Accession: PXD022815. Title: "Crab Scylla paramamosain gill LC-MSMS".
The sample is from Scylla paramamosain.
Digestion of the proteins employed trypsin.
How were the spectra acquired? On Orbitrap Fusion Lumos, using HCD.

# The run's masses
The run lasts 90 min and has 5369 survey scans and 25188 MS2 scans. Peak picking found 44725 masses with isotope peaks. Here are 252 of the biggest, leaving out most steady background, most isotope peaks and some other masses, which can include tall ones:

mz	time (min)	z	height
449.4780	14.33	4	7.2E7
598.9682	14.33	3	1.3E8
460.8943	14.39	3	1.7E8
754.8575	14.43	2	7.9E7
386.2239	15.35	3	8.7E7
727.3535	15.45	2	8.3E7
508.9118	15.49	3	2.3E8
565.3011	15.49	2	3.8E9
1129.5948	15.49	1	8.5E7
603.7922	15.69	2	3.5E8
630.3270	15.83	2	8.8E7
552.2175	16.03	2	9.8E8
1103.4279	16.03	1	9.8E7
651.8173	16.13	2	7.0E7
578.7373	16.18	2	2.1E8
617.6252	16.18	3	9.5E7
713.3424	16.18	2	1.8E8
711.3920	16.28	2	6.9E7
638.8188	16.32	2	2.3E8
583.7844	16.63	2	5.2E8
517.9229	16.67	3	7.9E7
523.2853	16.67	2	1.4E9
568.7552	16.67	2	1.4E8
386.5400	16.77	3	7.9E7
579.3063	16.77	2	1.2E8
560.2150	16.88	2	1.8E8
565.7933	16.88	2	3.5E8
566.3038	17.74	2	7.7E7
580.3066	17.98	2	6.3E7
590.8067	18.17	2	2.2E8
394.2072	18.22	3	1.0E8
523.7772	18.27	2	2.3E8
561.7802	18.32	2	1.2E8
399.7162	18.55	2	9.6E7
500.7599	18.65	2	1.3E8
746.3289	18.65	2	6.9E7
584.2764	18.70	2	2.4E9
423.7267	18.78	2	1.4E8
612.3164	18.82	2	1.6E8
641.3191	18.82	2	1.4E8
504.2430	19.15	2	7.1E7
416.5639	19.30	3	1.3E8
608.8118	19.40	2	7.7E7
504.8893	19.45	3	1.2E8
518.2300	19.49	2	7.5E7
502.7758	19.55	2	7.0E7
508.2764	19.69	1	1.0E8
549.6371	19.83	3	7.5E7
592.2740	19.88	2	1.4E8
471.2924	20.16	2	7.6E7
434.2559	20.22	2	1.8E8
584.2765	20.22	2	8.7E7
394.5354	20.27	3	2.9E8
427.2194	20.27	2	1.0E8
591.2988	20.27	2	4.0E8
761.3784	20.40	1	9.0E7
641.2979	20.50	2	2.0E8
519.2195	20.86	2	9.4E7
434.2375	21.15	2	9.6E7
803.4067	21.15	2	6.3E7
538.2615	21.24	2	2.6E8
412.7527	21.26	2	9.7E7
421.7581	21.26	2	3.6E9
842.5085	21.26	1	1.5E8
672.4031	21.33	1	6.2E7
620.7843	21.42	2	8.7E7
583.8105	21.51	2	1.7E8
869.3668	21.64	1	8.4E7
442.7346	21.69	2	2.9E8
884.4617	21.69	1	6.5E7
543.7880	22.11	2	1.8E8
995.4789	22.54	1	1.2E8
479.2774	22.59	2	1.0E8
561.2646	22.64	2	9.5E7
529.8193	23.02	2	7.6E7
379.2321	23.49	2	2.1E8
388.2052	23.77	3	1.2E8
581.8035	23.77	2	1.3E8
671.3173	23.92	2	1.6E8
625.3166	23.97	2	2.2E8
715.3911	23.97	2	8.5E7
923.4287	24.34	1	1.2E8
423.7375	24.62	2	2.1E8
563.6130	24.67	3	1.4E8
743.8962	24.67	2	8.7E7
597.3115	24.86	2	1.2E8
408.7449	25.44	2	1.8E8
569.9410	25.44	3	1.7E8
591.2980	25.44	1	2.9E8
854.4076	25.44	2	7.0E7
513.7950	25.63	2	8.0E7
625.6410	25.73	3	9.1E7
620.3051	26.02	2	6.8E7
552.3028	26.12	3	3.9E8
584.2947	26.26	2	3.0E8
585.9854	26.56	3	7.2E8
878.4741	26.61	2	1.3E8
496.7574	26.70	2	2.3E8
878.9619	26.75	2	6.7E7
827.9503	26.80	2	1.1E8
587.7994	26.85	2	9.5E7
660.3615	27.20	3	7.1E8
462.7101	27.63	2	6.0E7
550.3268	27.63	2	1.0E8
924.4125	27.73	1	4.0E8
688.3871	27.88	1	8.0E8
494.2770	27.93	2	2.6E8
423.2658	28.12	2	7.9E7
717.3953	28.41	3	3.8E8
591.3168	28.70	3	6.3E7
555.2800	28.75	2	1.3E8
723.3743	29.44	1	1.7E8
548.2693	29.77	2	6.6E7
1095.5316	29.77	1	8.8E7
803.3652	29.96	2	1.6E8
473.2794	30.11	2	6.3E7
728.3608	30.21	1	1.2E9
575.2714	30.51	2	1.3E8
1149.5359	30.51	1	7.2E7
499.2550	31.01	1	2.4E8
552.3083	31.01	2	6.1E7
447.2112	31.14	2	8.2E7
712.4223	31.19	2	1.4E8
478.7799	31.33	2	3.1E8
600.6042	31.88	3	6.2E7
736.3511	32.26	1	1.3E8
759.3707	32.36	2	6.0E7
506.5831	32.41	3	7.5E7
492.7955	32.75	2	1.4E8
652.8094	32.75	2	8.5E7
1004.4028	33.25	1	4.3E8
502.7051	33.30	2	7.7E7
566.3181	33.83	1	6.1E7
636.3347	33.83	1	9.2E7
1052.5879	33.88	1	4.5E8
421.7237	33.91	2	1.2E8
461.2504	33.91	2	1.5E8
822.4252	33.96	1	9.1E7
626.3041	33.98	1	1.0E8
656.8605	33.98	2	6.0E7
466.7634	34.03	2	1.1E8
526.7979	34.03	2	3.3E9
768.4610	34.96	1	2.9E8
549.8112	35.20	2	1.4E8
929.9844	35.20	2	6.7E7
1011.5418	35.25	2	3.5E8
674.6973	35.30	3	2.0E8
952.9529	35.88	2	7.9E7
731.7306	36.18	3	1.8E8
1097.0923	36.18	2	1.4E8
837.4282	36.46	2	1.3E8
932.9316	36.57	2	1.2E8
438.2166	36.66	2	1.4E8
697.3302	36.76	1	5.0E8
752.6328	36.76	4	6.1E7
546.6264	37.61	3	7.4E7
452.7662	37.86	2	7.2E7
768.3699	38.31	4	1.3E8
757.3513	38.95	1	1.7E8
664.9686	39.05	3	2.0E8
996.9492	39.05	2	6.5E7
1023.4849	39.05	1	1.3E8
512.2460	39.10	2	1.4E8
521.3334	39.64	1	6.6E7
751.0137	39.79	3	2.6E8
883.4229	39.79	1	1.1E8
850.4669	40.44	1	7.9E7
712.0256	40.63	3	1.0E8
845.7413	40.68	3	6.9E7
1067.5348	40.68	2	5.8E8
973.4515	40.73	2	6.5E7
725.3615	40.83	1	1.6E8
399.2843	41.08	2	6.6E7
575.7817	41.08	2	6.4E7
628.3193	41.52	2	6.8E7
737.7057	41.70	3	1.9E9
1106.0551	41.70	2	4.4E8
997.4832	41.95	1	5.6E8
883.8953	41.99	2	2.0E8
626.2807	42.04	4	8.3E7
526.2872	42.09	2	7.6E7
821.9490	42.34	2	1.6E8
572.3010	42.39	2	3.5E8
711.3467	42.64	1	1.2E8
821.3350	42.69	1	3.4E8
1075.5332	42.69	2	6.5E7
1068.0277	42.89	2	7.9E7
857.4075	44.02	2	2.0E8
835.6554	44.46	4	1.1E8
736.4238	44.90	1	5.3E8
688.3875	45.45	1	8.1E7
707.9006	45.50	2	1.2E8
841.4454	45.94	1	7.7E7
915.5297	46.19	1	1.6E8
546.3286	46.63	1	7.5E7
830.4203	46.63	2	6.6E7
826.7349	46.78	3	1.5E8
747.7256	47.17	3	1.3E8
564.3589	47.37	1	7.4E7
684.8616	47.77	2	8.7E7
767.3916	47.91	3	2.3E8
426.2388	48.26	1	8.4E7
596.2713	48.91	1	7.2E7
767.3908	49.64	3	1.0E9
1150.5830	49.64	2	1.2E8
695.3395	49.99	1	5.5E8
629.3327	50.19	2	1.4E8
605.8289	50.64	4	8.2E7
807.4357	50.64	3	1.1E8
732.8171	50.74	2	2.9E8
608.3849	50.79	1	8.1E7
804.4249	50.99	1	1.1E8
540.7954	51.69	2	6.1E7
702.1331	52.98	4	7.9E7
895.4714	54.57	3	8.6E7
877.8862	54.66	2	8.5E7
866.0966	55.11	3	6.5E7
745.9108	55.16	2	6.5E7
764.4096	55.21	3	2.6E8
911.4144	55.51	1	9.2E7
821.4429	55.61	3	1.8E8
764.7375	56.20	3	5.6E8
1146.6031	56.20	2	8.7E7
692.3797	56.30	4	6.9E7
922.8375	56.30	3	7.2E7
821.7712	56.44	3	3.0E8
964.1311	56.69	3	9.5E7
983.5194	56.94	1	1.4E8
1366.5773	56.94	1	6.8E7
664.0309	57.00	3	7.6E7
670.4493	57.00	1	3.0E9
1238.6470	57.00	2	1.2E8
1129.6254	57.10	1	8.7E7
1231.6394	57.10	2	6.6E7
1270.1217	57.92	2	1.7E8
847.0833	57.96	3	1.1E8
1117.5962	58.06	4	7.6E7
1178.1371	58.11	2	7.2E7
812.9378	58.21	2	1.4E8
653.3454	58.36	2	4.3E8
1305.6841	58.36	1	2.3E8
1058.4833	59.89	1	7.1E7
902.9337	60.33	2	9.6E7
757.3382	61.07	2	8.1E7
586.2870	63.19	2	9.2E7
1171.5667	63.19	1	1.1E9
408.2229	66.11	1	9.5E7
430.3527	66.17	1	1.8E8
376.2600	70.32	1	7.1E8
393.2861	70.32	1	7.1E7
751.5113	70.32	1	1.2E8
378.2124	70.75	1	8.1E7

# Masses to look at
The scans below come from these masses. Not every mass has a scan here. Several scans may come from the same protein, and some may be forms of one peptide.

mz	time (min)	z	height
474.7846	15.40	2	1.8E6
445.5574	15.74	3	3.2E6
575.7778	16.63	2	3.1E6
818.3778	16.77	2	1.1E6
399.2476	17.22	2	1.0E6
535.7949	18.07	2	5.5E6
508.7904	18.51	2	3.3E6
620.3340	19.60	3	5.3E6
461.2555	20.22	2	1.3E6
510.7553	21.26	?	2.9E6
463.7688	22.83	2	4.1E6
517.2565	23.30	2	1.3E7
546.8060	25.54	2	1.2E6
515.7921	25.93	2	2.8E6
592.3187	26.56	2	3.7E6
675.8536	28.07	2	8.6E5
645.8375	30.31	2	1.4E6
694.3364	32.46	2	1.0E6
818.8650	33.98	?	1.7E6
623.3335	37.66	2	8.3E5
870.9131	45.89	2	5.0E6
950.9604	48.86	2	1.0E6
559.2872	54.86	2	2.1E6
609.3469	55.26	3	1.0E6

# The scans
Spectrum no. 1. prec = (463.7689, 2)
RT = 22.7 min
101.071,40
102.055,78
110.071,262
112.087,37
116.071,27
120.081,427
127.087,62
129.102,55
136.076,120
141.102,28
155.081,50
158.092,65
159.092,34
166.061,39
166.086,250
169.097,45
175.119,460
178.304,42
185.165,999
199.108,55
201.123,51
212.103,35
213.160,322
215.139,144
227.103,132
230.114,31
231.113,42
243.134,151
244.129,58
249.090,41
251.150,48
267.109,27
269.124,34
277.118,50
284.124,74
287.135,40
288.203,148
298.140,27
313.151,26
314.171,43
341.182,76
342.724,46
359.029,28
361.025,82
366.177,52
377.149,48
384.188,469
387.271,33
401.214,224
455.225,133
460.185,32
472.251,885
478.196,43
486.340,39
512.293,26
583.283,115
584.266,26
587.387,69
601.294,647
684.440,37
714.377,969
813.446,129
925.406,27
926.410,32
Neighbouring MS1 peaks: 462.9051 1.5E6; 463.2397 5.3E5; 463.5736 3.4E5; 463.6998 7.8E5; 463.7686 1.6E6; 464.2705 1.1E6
Peptide: LVIEAPER
Certainty: secure
From: Methyltransferase-like 26 (O3P69_004800, A0AAW0UB60)
Identified fragments: Imm-E = 102.055; Imm-R-NH3 = 112.087; int. AP-CO = 141.102; y1-NH3 = 158.092; int. AP = 169.097; y1 = 175.119; a2 = 185.165; int. PE-CO = 199.108; b2 = 213.160; int. IE-CO = 215.139; int. PE = 227.103; int. IE = 243.134; y2-NH3 = 287.135; int. EAP = 298.140; int. IEA = 314.171; y3-NH3 = 384.188; y3 = 401.214; y4-NH3 = 455.225; y4 = 472.251; y5-H2O = 583.283; y5-NH3 = 584.266; y5 = 601.294; y6 = 714.377; y7 = 813.446

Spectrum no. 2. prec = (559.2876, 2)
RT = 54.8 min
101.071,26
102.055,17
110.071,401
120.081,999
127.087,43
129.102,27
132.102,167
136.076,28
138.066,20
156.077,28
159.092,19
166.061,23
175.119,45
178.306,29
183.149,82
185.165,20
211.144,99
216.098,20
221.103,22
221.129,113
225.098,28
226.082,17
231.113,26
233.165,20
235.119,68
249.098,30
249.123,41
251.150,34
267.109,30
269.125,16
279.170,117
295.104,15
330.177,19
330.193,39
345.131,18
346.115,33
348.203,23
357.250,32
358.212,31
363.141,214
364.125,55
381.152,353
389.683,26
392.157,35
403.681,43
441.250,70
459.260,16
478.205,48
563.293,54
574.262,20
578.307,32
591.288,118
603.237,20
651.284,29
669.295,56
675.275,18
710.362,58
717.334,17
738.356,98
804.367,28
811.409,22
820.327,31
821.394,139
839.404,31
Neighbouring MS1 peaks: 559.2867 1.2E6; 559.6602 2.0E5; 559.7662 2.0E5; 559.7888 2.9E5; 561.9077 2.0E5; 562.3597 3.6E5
Peptide: NEHPLFTFL
Certainty: secure
From: Glutathione peroxidase (O3P69_016323, A0AAW0TE57)
Identified fragments: Imm-E = 102.055; Imm-H = 110.071; Imm-F = 120.081; y1 = 132.102; int. PL-CO = 183.149; int. PL = 211.144; a2 = 216.098; int. FT-CO = 221.129; b2-H2O = 226.082; int. FT-H2O = 231.113; int. HP = 235.119; int. EH-H2O = 249.098; int. FT = 249.123; int. EH = 267.109; y2 = 279.170; int. HPL = 348.203; int. PLF = 358.212; b3-H2O = 363.141; b3-NH3 = 364.125; b3 = 381.152; int. PLFT = 459.260; b4 = 478.205; a5 = 563.293; b5-NH3 = 574.262; b5 = 591.288; a6 = 710.362; b6 = 738.356; a7 = 811.409; b7-H2O = 821.394; b7 = 839.404

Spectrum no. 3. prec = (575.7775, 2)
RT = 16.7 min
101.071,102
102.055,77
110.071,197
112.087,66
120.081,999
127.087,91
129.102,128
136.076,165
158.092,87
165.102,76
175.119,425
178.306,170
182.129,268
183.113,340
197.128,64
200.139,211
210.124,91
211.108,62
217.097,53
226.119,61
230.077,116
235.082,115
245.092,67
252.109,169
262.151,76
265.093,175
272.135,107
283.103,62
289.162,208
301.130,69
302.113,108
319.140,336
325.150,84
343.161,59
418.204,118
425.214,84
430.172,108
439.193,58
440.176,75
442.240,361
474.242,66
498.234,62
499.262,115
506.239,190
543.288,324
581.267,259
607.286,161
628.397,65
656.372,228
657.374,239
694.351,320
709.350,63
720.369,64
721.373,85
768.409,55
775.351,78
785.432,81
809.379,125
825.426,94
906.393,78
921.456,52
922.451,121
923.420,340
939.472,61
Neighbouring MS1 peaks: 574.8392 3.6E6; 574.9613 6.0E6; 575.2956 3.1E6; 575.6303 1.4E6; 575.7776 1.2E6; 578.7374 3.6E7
Peptide: QVNDLYENR
Certainty: secure
From: Transgelin (O3P69_001276, A0AAW0USA0)
Identified fragments: a1 = 101.071; Imm-E = 102.055; Imm-R-NH3 = 112.087; Imm-Y = 136.076; y1-NH3 = 158.092; y1 = 175.119; a2 = 200.139; b2-H2O = 210.124; b2-NH3 = 211.108; y2-NH3 = 272.135; y2 = 289.162; b3-NH3 = 325.150; int. NDL = 343.161; y3 = 418.204; b4-H2O = 439.193; b4-NH3 = 440.176; y4 = 581.267; y5 = 694.351; y6 = 809.379; y7-NH3 = 906.393; y7 = 923.420

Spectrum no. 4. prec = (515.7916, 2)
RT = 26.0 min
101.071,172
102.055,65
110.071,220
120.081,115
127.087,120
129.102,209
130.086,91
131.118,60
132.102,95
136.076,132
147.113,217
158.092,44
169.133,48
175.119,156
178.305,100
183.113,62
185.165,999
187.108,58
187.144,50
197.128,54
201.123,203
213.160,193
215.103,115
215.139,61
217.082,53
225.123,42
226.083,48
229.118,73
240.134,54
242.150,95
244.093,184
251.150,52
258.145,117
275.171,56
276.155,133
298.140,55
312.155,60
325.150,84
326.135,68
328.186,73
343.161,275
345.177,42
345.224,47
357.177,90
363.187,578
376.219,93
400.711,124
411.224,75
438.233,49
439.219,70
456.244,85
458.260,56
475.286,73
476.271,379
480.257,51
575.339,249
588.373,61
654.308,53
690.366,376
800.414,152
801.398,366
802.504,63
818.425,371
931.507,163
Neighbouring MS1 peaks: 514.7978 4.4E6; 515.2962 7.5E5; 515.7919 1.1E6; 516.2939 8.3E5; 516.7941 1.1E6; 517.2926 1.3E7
Peptide: VLQDVLSEK
Certainty: secure
From: Methyltransferase-like 26 (O3P69_004800, A0AAW0UB60)
Identified fragments: Imm-Q = 101.071; Imm-E = 102.055; y1-H2O = 129.102; y1-NH3 = 130.086; y1 = 147.113; int. LS-H2O = 183.113; a2 = 185.165; int. DV-CO = 187.108; int. LS = 201.123; b2 = 213.160; int. DV = 215.103; int. SE = 217.082; int. LQ = 242.150; int. QD = 244.093; y2-H2O = 258.145; y2 = 276.155; int. DVL = 328.186; int. QDV = 343.161; y3-H2O = 345.177; int. LQD = 357.177; y3 = 363.187; y7-H2O++ = 400.711; b4-H2O = 438.233; b4-NH3 = 439.219; b4 = 456.244; y4-H2O = 458.260; y4 = 476.271; y5 = 575.339; y6 = 690.366; y7-H2O = 800.414; y7-NH3 = 801.398; y7 = 818.425; y8 = 931.507

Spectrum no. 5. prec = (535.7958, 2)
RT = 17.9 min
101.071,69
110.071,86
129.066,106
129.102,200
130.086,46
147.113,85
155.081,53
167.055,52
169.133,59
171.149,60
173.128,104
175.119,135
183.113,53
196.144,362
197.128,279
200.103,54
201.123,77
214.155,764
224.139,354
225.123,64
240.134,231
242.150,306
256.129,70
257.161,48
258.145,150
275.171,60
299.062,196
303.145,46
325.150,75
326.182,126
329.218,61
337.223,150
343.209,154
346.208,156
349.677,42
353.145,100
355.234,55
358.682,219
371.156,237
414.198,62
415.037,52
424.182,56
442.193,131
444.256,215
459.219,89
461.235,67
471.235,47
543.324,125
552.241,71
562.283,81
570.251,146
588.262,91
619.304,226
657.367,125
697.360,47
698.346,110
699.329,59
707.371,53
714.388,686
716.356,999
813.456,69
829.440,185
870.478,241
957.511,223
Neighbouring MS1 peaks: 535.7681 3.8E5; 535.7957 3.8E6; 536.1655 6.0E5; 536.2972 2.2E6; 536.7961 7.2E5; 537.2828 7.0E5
Peptide: QIIPGTDAQK
Certainty: secure
From: Transgelin (O3P69_001276, A0AAW0USA0)
Identified fragments: a1 = 101.071; y1-H2O = 129.102; y1-NH3 = 130.086; y1 = 147.113; int. PG = 155.081; int. AQ = 200.103; a2 = 214.155; b2-H2O = 224.139; b2-NH3 = 225.123; b2 = 242.150; int. PGT = 256.129; y2-H2O = 257.161; y2-NH3 = 258.145; y2 = 275.171; b3-H2O = 337.223; y3 = 346.208; y7-H2O++ = 349.677; b3 = 355.234; y7++ = 358.682; int. PGTD = 371.156; int. PGTDA = 442.193; y4 = 461.235; y5 = 562.283; int. PGTDAQ = 570.251; y6 = 619.304; y7-H2O = 698.346; y7-NH3 = 699.329; b7-H2O = 707.371; y7 = 716.356; y8 = 829.440

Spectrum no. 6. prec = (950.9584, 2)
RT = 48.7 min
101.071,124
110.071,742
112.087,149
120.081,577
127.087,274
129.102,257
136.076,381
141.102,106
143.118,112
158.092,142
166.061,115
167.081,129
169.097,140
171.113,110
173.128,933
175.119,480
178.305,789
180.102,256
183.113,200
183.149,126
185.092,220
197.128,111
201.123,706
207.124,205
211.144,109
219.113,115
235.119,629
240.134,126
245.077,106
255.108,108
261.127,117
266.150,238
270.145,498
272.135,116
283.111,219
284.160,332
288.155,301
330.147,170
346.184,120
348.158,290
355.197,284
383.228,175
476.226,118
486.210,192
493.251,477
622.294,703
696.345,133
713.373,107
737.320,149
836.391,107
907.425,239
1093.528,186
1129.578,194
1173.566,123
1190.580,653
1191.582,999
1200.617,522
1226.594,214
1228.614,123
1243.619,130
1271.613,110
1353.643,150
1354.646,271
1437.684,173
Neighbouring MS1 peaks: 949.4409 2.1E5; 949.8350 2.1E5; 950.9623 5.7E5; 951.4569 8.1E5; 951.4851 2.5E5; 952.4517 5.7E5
Peptide: TVSLM[Oxidation]YPSVAVDEFGNR
Certainty: secure
From: Dipeptidyl peptidase 1 (O3P69_007585, A0AAW0UW75)
Identified fragments: Imm-R-NH3 = 112.087; Imm-F = 120.081; Imm-Y = 136.076; int. VA-CO = 143.118; y1-NH3 = 158.092; int. PS-H2O = 167.081; int. VA = 171.113; a2 = 173.128; y1 = 175.119; b2-H2O = 183.113; int. PS = 185.092; b2 = 201.123; int. DE = 245.077; int. LM[Oxidation] = 261.127; int. PSV-H2O = 266.150; b3-H2O = 270.145; y2-NH3 = 272.135; int. PSV = 284.160; b3 = 288.155; int. SLM[Oxidation]-H2O = 330.147; y3 = 346.184; int. SLM[Oxidation] = 348.158; int. PSVA = 355.197; b4-H2O = 383.228; y4-NH3 = 476.226; y4 = 493.251; y5 = 622.294; y6 = 737.320; y7 = 836.391; y8 = 907.425; y10 = 1093.528; y11 = 1190.580; y12 = 1353.643

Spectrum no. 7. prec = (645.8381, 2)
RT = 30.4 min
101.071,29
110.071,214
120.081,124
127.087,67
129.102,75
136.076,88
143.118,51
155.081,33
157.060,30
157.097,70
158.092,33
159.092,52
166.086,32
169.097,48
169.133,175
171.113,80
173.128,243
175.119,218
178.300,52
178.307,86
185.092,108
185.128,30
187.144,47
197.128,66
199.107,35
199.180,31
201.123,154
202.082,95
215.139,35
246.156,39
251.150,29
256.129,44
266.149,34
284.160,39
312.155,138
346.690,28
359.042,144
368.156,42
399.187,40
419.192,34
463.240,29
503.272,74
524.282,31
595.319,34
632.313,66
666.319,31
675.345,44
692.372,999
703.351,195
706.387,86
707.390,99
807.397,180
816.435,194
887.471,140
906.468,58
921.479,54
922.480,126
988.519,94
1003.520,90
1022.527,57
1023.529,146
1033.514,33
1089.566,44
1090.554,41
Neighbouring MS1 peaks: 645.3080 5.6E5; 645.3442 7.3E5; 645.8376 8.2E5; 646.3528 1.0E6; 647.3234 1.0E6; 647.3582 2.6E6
Peptide: SLSPVDPAYSVR
Certainty: secure
From: Uncharacterized protein (O3P69_000916, A0AAW0UXI1)
Identified fragments: Imm-Y = 136.076; y1-NH3 = 158.092; a2 = 173.128; y1 = 175.119; b2 = 201.123; int. SPV-H2O = 266.149; int. SPV = 284.160; int. PVD = 312.155; y6++ = 346.690; int. SPVD = 399.187; int. PAYS = 419.192; y4 = 524.282; y5 = 595.319; y6-NH3 = 675.345; y6 = 692.372; y7 = 807.397; y8 = 906.468; y9 = 1003.520; y10 = 1090.554

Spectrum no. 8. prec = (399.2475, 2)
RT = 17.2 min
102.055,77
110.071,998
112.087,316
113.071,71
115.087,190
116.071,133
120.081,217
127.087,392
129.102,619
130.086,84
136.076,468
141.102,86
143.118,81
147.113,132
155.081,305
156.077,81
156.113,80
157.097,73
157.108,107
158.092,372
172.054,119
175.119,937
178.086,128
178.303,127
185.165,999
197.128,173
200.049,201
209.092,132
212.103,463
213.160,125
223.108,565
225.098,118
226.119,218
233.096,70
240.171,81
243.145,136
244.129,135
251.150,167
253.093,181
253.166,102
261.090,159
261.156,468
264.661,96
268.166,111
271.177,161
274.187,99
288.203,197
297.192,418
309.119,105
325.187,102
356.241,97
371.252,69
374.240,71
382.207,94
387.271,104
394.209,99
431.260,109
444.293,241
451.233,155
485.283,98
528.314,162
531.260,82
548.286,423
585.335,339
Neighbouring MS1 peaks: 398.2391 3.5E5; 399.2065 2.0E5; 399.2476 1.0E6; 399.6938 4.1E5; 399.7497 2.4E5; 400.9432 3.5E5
Peptide: LVGPGLNK
Certainty: secure
From: Ribosomal protein (O3P69_011865, A0AAW0SHS7)
Identified fragments: y1-H2O = 129.102; y1-NH3 = 130.086; y1 = 147.113; a2 = 185.165; b2 = 213.160; y2-H2O = 243.145; y2-NH3 = 244.129; y2 = 261.156; y5++ = 264.661; y3 = 374.240; y4 = 431.260; y5 = 528.314; y6 = 585.335

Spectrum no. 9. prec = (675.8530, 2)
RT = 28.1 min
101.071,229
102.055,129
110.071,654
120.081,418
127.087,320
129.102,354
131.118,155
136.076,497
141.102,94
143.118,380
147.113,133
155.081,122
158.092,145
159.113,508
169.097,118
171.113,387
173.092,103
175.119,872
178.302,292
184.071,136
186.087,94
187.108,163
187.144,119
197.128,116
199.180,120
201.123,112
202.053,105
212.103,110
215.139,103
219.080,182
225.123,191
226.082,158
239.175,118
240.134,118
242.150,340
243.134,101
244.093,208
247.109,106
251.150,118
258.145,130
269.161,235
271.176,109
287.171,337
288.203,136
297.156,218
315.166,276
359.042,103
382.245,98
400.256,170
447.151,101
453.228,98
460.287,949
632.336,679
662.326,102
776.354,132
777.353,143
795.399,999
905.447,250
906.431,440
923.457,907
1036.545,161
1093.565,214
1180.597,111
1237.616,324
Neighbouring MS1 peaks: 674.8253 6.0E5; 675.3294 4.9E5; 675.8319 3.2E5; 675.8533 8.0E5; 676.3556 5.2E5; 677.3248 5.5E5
Peptide: IGSGIQYGDATLR
Certainty: secure
From: small monomeric GTPase (O3P69_015374, A0AAW0T496)
Identified fragments: Imm-Q = 101.071; Imm-Y = 136.076; a2 = 143.118; int. AT-H2O = 155.081; y1-NH3 = 158.092; b2 = 171.113; int. AT = 173.092; y1 = 175.119; int. TL-CO = 187.144; int. TL-H2O = 197.128; int. TL = 215.139; b3-H2O = 240.134; int. IQ = 242.150; int. GDA = 244.093; b3 = 258.145; y2-NH3 = 271.176; a4 = 287.171; y2 = 288.203; b4-H2O = 297.156; b4 = 315.166; y8-H2O++ = 453.228; y4 = 460.287; y6 = 632.336; y7 = 795.399; y8-H2O = 905.447; y8-NH3 = 906.431; y8 = 923.457; y9 = 1036.545; y10 = 1093.565; y11 = 1180.597; y12 = 1237.616

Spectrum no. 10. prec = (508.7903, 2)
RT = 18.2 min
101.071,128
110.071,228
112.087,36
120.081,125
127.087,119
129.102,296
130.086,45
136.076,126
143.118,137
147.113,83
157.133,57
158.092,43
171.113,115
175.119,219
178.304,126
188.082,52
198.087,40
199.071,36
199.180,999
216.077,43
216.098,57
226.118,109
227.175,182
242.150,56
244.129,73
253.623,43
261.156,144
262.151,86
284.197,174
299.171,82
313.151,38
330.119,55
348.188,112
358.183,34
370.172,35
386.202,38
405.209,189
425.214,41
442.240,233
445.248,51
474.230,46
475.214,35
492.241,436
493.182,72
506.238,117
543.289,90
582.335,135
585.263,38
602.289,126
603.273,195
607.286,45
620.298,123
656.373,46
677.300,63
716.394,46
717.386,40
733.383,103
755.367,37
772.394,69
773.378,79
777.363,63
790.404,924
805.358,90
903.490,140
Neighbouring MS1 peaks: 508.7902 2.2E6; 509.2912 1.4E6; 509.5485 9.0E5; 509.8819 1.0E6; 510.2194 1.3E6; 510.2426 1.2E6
Peptide: IIGLQSGSNK
Certainty: secure
From: Transgelin (O3P69_001276, A0AAW0USA0)
Identified fragments: Imm-Q = 101.071; y1-H2O = 129.102; y1-NH3 = 130.086; int. IG-CO = 143.118; y1 = 147.113; int. IG = 171.113; int. QS-H2O = 198.087; a2 = 199.180; int. QS = 216.098; b2 = 227.175; int. LQ = 242.150; y2-NH3 = 244.129; y2 = 261.156; b3 = 284.197; int. GLQ = 299.171; y3 = 348.188; int. GLQS = 386.202; y4 = 405.209; y5-H2O = 474.230; y5-NH3 = 475.214; y5 = 492.241; y6-H2O = 602.289; y6-NH3 = 603.273; y6 = 620.298; y7 = 733.383; y8-H2O = 772.394; y8-NH3 = 773.378; y8 = 790.404; y9 = 903.490

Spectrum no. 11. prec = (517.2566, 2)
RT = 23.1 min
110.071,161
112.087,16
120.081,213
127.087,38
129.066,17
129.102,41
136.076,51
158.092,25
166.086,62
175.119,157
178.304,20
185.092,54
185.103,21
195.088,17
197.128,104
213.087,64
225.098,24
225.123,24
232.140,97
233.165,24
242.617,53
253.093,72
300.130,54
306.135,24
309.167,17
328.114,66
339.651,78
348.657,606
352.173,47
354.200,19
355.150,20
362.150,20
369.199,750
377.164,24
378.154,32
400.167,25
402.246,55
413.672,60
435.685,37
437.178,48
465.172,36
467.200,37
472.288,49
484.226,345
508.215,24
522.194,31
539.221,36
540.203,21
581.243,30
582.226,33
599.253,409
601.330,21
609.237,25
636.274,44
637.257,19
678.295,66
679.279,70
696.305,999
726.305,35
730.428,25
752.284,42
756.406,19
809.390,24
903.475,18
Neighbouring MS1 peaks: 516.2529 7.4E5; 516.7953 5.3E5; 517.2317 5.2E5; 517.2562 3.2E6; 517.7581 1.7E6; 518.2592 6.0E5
Peptide: [Gln->pyro-Glu]-QIIPDDHGR
Certainty: secure
From: Transgelin (O3P69_001276, A0AAW0USA0)
Identified fragments: Imm-H = 110.071; Imm-R-NH3 = 112.087; y1-NH3 = 158.092; y1 = 175.119; int. PD-CO = 185.092; int. HG = 195.088; a2 = 197.128; int. PD = 213.087; int. DH-CO = 225.098; b2 = 225.123; y2 = 232.140; y4++ = 242.617; int. DH = 253.093; y5++ = 300.130; int. PDD = 328.114; y6-H2O++ = 339.651; y6++ = 348.657; y3-NH3 = 352.173; y3 = 369.199; int. PDDH = 465.172; y4-NH3 = 467.200; y4 = 484.226; int. PDDHG = 522.194; y5-H2O = 581.243; y5-NH3 = 582.226; y5 = 599.253; y6-H2O = 678.295; y6-NH3 = 679.279; y6 = 696.305; y7 = 809.390

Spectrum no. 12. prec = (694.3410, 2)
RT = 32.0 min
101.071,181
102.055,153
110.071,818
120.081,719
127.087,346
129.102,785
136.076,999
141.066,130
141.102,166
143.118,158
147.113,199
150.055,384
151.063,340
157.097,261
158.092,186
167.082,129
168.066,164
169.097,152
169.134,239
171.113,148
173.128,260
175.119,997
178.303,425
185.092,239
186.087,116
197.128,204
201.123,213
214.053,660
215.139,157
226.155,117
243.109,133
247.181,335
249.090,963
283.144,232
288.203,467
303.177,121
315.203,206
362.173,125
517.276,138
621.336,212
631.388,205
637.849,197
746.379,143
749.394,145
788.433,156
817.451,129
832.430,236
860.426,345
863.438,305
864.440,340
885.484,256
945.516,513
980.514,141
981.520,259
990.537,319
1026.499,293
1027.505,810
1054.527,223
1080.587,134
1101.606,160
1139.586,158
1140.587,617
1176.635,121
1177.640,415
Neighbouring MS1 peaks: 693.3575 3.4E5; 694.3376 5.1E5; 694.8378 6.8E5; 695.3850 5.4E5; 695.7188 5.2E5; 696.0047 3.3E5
Peptide: TM[Oxidation]IYNQGFEIR
Certainty: probable
From: Dipeptidyl peptidase 1 (O3P69_007585, A0AAW0UW75)
Identified fragments: Imm-Q = 101.071; Imm-E = 102.055; Imm-F = 120.081; Imm-Y = 136.076; y1-NH3 = 158.092; y1 = 175.119; b2-CH4SO = 185.092; b2 = 249.090; y2 = 288.203; b3 = 362.173; y5 = 621.336; y6 = 749.394; y7 = 863.438; y8 = 1026.499; y9 = 1139.586

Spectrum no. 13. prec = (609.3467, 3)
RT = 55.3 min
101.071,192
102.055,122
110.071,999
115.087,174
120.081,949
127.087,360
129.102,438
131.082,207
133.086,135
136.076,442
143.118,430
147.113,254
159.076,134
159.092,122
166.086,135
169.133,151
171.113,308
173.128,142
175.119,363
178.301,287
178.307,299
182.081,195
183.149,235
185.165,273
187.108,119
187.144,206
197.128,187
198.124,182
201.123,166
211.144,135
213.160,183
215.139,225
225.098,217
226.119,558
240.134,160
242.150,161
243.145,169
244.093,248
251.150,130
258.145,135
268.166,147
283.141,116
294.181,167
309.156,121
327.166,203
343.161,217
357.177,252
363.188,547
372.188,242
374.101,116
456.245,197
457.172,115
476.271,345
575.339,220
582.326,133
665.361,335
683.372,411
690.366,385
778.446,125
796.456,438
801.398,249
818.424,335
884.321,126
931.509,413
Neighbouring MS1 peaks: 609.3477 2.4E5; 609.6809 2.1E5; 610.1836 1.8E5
Relative to scan 4, this peptide measures about 795.45 Da heavier. Recurring here: that scan's y1, y3, y4, y5, y6, y7 and y8.
Peptide: NKEPITLVLQDVLSEK
Certainty: secure
From: Methyltransferase-like 26 (O3P69_004800, A0AAW0UB60)
Identified fragments: Imm-Q = 101.071; Imm-E = 102.055; y1-H2O = 129.102; y1 = 147.113; b2-NH3 = 226.119; b2 = 243.145; y2-H2O = 258.145; int. QDV = 343.161; int. LQD = 357.177; y3 = 363.188; b3 = 372.188; int. VLQD = 456.245; y4 = 476.271; y5 = 575.339; b5 = 582.326; b6-H2O = 665.361; b6 = 683.372; y6 = 690.366; b7-H2O = 778.446; b7 = 796.456; y7-NH3 = 801.398; y7 = 818.424; y8 = 931.509

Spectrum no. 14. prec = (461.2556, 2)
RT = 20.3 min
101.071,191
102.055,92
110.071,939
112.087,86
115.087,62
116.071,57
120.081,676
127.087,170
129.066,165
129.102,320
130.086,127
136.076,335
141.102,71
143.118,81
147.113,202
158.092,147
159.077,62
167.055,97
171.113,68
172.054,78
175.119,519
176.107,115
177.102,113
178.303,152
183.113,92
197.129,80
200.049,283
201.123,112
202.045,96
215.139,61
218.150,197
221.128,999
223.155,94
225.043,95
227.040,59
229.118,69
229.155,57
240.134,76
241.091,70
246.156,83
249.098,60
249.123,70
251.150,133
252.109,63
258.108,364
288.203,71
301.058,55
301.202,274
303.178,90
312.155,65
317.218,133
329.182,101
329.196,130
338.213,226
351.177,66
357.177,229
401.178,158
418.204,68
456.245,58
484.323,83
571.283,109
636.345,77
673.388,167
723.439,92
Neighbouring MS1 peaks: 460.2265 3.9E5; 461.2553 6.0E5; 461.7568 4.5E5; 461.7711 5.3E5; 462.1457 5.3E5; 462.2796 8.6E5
Peptide: TFGAEVVAK
Certainty: uncertain
From: Serine/threonine-protein phosphatase (O3P69_012977, A0AAW0TTT3), if the peptide is right
Identified fragments: Imm-E = 102.055; Imm-F = 120.081; y1-H2O = 129.102; y1-NH3 = 130.086; y1 = 147.113; y2-NH3 = 201.123; y2 = 218.150; a2 = 221.128; b2 = 249.123; int. GAE = 258.108; y3 = 317.218; int. GAEV = 357.177; y7 = 673.388

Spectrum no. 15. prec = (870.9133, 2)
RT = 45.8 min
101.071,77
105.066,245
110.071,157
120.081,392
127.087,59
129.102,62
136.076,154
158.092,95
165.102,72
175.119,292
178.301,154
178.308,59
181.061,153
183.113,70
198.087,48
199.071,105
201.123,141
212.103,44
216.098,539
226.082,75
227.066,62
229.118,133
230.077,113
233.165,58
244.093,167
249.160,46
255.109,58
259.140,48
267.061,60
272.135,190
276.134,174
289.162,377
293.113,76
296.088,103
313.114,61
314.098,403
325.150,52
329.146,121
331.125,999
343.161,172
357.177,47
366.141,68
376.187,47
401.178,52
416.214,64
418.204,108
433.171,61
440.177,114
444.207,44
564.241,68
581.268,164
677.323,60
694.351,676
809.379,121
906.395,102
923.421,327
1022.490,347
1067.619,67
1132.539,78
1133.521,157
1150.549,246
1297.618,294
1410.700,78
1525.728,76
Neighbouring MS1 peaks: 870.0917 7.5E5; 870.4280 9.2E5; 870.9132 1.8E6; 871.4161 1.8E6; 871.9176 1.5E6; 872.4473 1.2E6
Against scan 3, the neutral mass is about 590.27 Da heavier. Shared peaks include that scan's y1, y2, y3, y4, y5, y6 and y7.
Peptide: SQDLFQVNDLYENR
Certainty: secure
From: Transgelin (O3P69_001276, A0AAW0USA0)
Identified fragments: Imm-Q = 101.071; Imm-F = 120.081; Imm-Y = 136.076; y1-NH3 = 158.092; y1 = 175.119; b2-H2O = 198.087; b2-NH3 = 199.071; int. DL-CO = 201.123; b2 = 216.098; int. DL = 229.118; int. ND = 230.077; int. QD = 244.093; y2-NH3 = 272.135; int. FQ = 276.134; y2 = 289.162; int. YE = 293.113; b3-H2O = 313.114; b3-NH3 = 314.098; int. VND = 329.146; b3 = 331.125; int. NDL = 343.161; int. QDL = 357.177; int. DLF = 376.187; y3-NH3 = 401.178; a4 = 416.214; y3 = 418.204; b4 = 444.207; y4-NH3 = 564.241; y4 = 581.268; y5-NH3 = 677.323; y5 = 694.351; y6 = 809.379; y7-NH3 = 906.395; y7 = 923.421; y8 = 1022.490; y9-H2O = 1132.539; y9-NH3 = 1133.521; y9 = 1150.549; y10 = 1297.618; y11 = 1410.700; y12 = 1525.728

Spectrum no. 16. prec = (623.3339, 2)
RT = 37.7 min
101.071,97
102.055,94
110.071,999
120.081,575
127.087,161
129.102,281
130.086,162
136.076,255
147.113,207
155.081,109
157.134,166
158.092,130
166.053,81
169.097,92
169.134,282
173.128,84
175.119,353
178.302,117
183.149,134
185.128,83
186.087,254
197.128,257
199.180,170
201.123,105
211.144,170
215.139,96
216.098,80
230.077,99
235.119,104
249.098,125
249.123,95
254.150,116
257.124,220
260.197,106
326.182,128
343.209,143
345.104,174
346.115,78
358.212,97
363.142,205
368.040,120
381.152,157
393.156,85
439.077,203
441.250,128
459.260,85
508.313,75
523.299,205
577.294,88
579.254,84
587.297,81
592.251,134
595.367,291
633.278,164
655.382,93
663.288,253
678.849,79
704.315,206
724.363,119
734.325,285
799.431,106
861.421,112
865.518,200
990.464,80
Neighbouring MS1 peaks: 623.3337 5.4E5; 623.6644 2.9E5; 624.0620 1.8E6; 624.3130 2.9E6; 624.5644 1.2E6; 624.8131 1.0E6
Peptide: NEHPLFTFLK
Certainty: secure
From: Glutathione peroxidase (O3P69_016323, A0AAW0TE57)
Identified fragments: Imm-E = 102.055; Imm-H = 110.071; Imm-F = 120.081; y1-H2O = 129.102; y1-NH3 = 130.086; y1 = 147.113; a2 = 216.098; y2 = 260.197; int. PLF = 358.212; b3-H2O = 363.142; b3 = 381.152; int. PLFT = 459.260; y4 = 508.313; y5 = 655.382; y7 = 865.518

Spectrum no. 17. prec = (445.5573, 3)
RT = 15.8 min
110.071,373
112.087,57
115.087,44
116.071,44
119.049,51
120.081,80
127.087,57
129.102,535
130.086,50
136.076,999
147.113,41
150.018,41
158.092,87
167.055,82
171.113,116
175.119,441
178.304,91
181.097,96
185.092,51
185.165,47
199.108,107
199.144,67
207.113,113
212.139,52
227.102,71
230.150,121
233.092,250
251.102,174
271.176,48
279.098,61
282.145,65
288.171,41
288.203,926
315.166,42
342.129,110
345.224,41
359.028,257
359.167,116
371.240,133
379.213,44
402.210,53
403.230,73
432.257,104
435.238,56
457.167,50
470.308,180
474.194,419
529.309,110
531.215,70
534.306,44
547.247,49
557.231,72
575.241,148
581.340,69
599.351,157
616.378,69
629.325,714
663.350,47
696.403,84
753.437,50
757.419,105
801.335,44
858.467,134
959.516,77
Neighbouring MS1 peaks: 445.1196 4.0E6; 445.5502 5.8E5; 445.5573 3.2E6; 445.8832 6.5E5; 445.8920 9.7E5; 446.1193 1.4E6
Peptide: YDPTTKPEDIR
Certainty: secure
From: Glutathione peroxidase (O3P69_016323, A0AAW0TE57)
Identified fragments: Imm-R-NH3 = 112.087; Imm-Y = 136.076; y1-NH3 = 158.092; int. PT-CO = 171.113; y1 = 175.119; int. PT-H2O = 181.097; int. PT = 199.108; int. TK-H2O = 212.139; int. PE = 227.102; int. TK = 230.150; a2 = 251.102; y2-NH3 = 271.176; b2 = 279.098; y2 = 288.203; y5++ = 315.166; int. PED = 342.129; y6++ = 379.213; y3 = 403.230; y5 = 629.325; y6 = 757.419; y7 = 858.467; y8 = 959.516
Probably co-isolated: RSDDTPEVLM[Oxidation]R (3+), giving b3 = 359.167; y3 = 435.238; b4 = 474.194; y4 = 534.306; b5 = 575.241; y5 = 663.350; b7 = 801.335

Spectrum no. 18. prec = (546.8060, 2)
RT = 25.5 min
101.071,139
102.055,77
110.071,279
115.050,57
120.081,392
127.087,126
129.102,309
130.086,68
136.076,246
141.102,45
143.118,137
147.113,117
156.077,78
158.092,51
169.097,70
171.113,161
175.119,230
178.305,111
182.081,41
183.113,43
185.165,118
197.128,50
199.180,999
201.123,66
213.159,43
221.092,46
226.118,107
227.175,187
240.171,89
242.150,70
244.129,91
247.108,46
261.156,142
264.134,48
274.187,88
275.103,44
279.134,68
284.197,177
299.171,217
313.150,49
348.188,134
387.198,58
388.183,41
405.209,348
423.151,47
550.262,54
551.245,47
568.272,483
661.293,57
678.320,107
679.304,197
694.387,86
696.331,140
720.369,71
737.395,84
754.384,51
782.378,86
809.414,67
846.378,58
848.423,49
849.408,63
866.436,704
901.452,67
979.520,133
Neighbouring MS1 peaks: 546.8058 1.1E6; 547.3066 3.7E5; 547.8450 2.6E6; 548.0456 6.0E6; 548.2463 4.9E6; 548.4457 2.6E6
Peptide: IIGLQYGSNK
Certainty: secure
From: Transgelin (O3P69_001276, A0AAW0USA0)
Identified fragments: Imm-Q = 101.071; y1-H2O = 129.102; y1-NH3 = 130.086; Imm-Y = 136.076; int. IG-CO = 143.118; y1 = 147.113; int. IG = 171.113; a2 = 199.180; int. YG = 221.092; b2 = 227.175; int. LQ = 242.150; y2-NH3 = 244.129; y2 = 261.156; b3 = 284.197; int. GLQ = 299.171; y3 = 348.188; y4-H2O = 387.198; y4-NH3 = 388.183; y4 = 405.209; y5-H2O = 550.262; y5-NH3 = 551.245; y5 = 568.272; y6-H2O = 678.320; y6-NH3 = 679.304; y6 = 696.331; y7 = 809.414; y8-H2O = 848.423; y8-NH3 = 849.408; y8 = 866.436; y9 = 979.520

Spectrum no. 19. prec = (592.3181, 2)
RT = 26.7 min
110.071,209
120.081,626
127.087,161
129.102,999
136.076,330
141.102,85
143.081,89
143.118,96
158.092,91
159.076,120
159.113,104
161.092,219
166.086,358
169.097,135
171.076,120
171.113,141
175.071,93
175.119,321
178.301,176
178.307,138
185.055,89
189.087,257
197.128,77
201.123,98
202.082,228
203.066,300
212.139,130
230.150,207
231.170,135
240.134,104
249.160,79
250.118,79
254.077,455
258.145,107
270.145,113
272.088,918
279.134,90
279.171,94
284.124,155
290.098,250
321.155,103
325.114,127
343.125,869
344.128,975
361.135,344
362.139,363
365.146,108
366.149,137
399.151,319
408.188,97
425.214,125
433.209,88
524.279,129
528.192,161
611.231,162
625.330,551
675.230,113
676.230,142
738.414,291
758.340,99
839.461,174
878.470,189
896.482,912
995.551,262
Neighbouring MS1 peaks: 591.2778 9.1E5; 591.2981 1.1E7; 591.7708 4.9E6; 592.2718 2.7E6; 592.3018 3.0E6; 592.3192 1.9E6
Peptide: TSVGTITVSYR
Certainty: secure
From: Uncharacterized protein (O3P69_000916, A0AAW0UXI1)
Identified fragments: Imm-Y = 136.076; y1-NH3 = 158.092; a2 = 161.092; b2-H2O = 171.076; y1 = 175.119; b2 = 189.087; int. VGT-H2O = 240.134; int. VGT = 258.145; b3-H2O = 270.145; y2-NH3 = 321.155; y3-NH3 = 408.188; y3 = 425.214; y4 = 524.279; y5 = 625.330; y6 = 738.414; y7 = 839.461; y8-H2O = 878.470; y8 = 896.482; y9 = 995.551

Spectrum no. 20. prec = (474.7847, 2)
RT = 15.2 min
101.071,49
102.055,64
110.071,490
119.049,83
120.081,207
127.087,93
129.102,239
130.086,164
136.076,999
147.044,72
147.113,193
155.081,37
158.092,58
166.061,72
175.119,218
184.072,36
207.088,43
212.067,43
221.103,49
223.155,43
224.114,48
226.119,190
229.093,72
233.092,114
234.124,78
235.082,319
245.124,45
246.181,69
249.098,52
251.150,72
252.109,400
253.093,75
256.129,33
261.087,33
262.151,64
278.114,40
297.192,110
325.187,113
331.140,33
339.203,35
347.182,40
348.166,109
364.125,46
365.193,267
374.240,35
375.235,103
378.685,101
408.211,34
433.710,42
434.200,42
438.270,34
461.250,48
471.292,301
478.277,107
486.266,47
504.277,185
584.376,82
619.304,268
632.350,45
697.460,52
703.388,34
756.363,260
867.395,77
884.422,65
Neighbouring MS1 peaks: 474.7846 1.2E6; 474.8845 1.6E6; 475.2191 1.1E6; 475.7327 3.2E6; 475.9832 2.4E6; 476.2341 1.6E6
Peptide: NHLLPGAVK
Certainty: secure
From: Transgelin (O3P69_001276, A0AAW0USA0)
Identified fragments: Imm-H = 110.071; y1-H2O = 129.102; y1-NH3 = 130.086; y1 = 147.113; a2 = 224.114; int. PGA = 226.119; b2-NH3 = 235.082; y2 = 246.181; b2 = 252.109; int. PGAV = 325.187; int. LPGA = 339.203; b3-H2O = 347.182; b3-NH3 = 348.166; b3 = 365.193; y4 = 374.240; b4-NH3 = 461.250; y5 = 471.292; b4 = 478.277; y6 = 584.376; b6 = 632.350; y7 = 697.460; b7 = 703.388

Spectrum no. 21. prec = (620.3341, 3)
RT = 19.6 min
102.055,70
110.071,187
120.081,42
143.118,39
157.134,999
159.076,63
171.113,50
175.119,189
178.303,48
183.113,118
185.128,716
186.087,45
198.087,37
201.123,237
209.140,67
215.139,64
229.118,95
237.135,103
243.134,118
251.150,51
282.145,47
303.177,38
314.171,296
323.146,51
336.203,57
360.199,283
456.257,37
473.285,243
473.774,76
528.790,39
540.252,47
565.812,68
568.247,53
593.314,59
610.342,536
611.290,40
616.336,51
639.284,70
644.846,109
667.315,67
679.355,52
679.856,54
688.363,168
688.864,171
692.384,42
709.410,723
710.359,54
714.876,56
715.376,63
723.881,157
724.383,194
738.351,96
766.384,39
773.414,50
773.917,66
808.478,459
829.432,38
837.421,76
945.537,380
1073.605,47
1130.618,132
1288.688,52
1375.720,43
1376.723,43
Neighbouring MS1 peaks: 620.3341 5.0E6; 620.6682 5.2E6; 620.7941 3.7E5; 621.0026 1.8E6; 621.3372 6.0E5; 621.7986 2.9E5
Peptide: ALEVASGTGQHVVHLGQR
Certainty: secure
From: Methyltransferase-like 26 (O3P69_004800, A0AAW0UB60)
Identified fragments: Imm-E = 102.055; Imm-H = 110.071; int. VA-CO = 143.118; a2 = 157.134; int. AS = 159.076; int. VA = 171.113; y1 = 175.119; b2 = 185.128; int. GQ = 186.087; int. EV-CO = 201.123; int. HV-CO = 209.140; int. LE-CO = 215.139; int. EV = 229.118; int. HV = 237.135; int. LE = 243.134; int. HL = 251.150; y2 = 303.177; b3 = 314.171; int. GQH = 323.146; int. HVV = 336.203; y3 = 360.199; y4-NH3 = 456.257; y4 = 473.285; y9-NH3++ = 528.790; y10++ = 565.812; y5-NH3 = 593.314; y5 = 610.342; y11++ = 616.336; y12++ = 644.846; y13-H2O++ = 679.355; y13-NH3++ = 679.856; y13++ = 688.363; y13++ 13C = 688.864; y6-NH3 = 692.384; y6 = 709.410; y14-H2O++ = 714.876; y14-H2O++ 13C = 715.376; y14++ = 723.881; y14++ 13C = 724.383; y15++ = 773.414; y15++ 13C = 773.917; y7 = 808.478; y8 = 945.537; y9 = 1073.605; y10 = 1130.618; y12 = 1288.688; y13 = 1375.720; y13 13C = 1376.723

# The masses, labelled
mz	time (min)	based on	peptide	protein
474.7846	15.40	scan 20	NHLLPGAVK	Transgelin (A0AAW0USA0)
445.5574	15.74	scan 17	YDPTTKPEDIR	Glutathione peroxidase (A0AAW0TE57)
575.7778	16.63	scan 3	QVNDLYENR	Transgelin (A0AAW0USA0)
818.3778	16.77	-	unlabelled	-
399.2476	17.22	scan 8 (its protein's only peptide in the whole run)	LVGPGLNK	Ribosomal protein (A0AAW0SHS7) (rests on one peptide)
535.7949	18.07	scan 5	QIIPGTDAQK	Transgelin (A0AAW0USA0)
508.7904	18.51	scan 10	IIGLQSGSNK	Transgelin (A0AAW0USA0)
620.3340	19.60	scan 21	ALEVASGTGQHVVHLGQR	Methyltransferase-like 26 (A0AAW0UB60)
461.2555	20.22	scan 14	TFGAEVVAK (uncertain)	Serine/threonine-protein phosphatase (A0AAW0TTT3), if the peptide is right
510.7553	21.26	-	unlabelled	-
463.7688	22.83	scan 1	LVIEAPER	Methyltransferase-like 26 (A0AAW0UB60)
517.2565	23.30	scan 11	[Gln->pyro-Glu]-QIIPDDHGR	Transgelin (A0AAW0USA0)
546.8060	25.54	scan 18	IIGLQYGSNK	Transgelin (A0AAW0USA0)
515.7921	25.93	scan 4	VLQDVLSEK	Methyltransferase-like 26 (A0AAW0UB60)
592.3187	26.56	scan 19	TSVGTITVSYR	Uncharacterized protein (A0AAW0UXI1)
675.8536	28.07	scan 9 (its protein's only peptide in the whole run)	IGSGIQYGDATLR	small monomeric GTPase (A0AAW0T496) (rests on one peptide)
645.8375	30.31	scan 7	SLSPVDPAYSVR	Uncharacterized protein (A0AAW0UXI1)
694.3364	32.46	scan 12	TM[Oxidation]IYNQGFEIR	Dipeptidyl peptidase 1 (A0AAW0UW75)
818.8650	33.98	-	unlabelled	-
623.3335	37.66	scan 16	NEHPLFTFLK	Glutathione peroxidase (A0AAW0TE57)
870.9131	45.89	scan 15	SQDLFQVNDLYENR	Transgelin (A0AAW0USA0)
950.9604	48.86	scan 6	TVSLM[Oxidation]YPSVAVDEFGNR	Dipeptidyl peptidase 1 (A0AAW0UW75)
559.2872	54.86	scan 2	NEHPLFTFL	Glutathione peroxidase (A0AAW0TE57)
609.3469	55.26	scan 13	NKEPITLVLQDVLSEK	Methyltransferase-like 26 (A0AAW0UB60)

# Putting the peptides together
- Scans 1, 4, 13 and 21: 4 peptides of Methyltransferase-like 26 (O3P69_004800, A0AAW0UB60). These scans cover residues 41-64 and 73-90 of its 162 residues.
- Scans 2, 16 and 17: 3 peptides of Glutathione peroxidase (O3P69_016323, A0AAW0TE57). These scans cover residues 62-71 and 116-126 of its 137 residues.
- Scans 3, 5, 10, 11, 15, 18 and 20: 7 peptides of Transgelin (O3P69_001276, A0AAW0USA0). These scans cover residues 200-208, 237-250, 299-308, 323-332, 341-350 and 365-373 of its 373 residues.
- Scans 6 and 12: 2 peptides of Dipeptidyl peptidase 1 (O3P69_007585, A0AAW0UW75). These scans cover residues 32-48 and 52-62 of its 423 residues.
- Scans 7 and 19: 2 peptides of Uncharacterized protein (O3P69_000916, A0AAW0UXI1). These scans cover residues 215-237 of its 438 residues.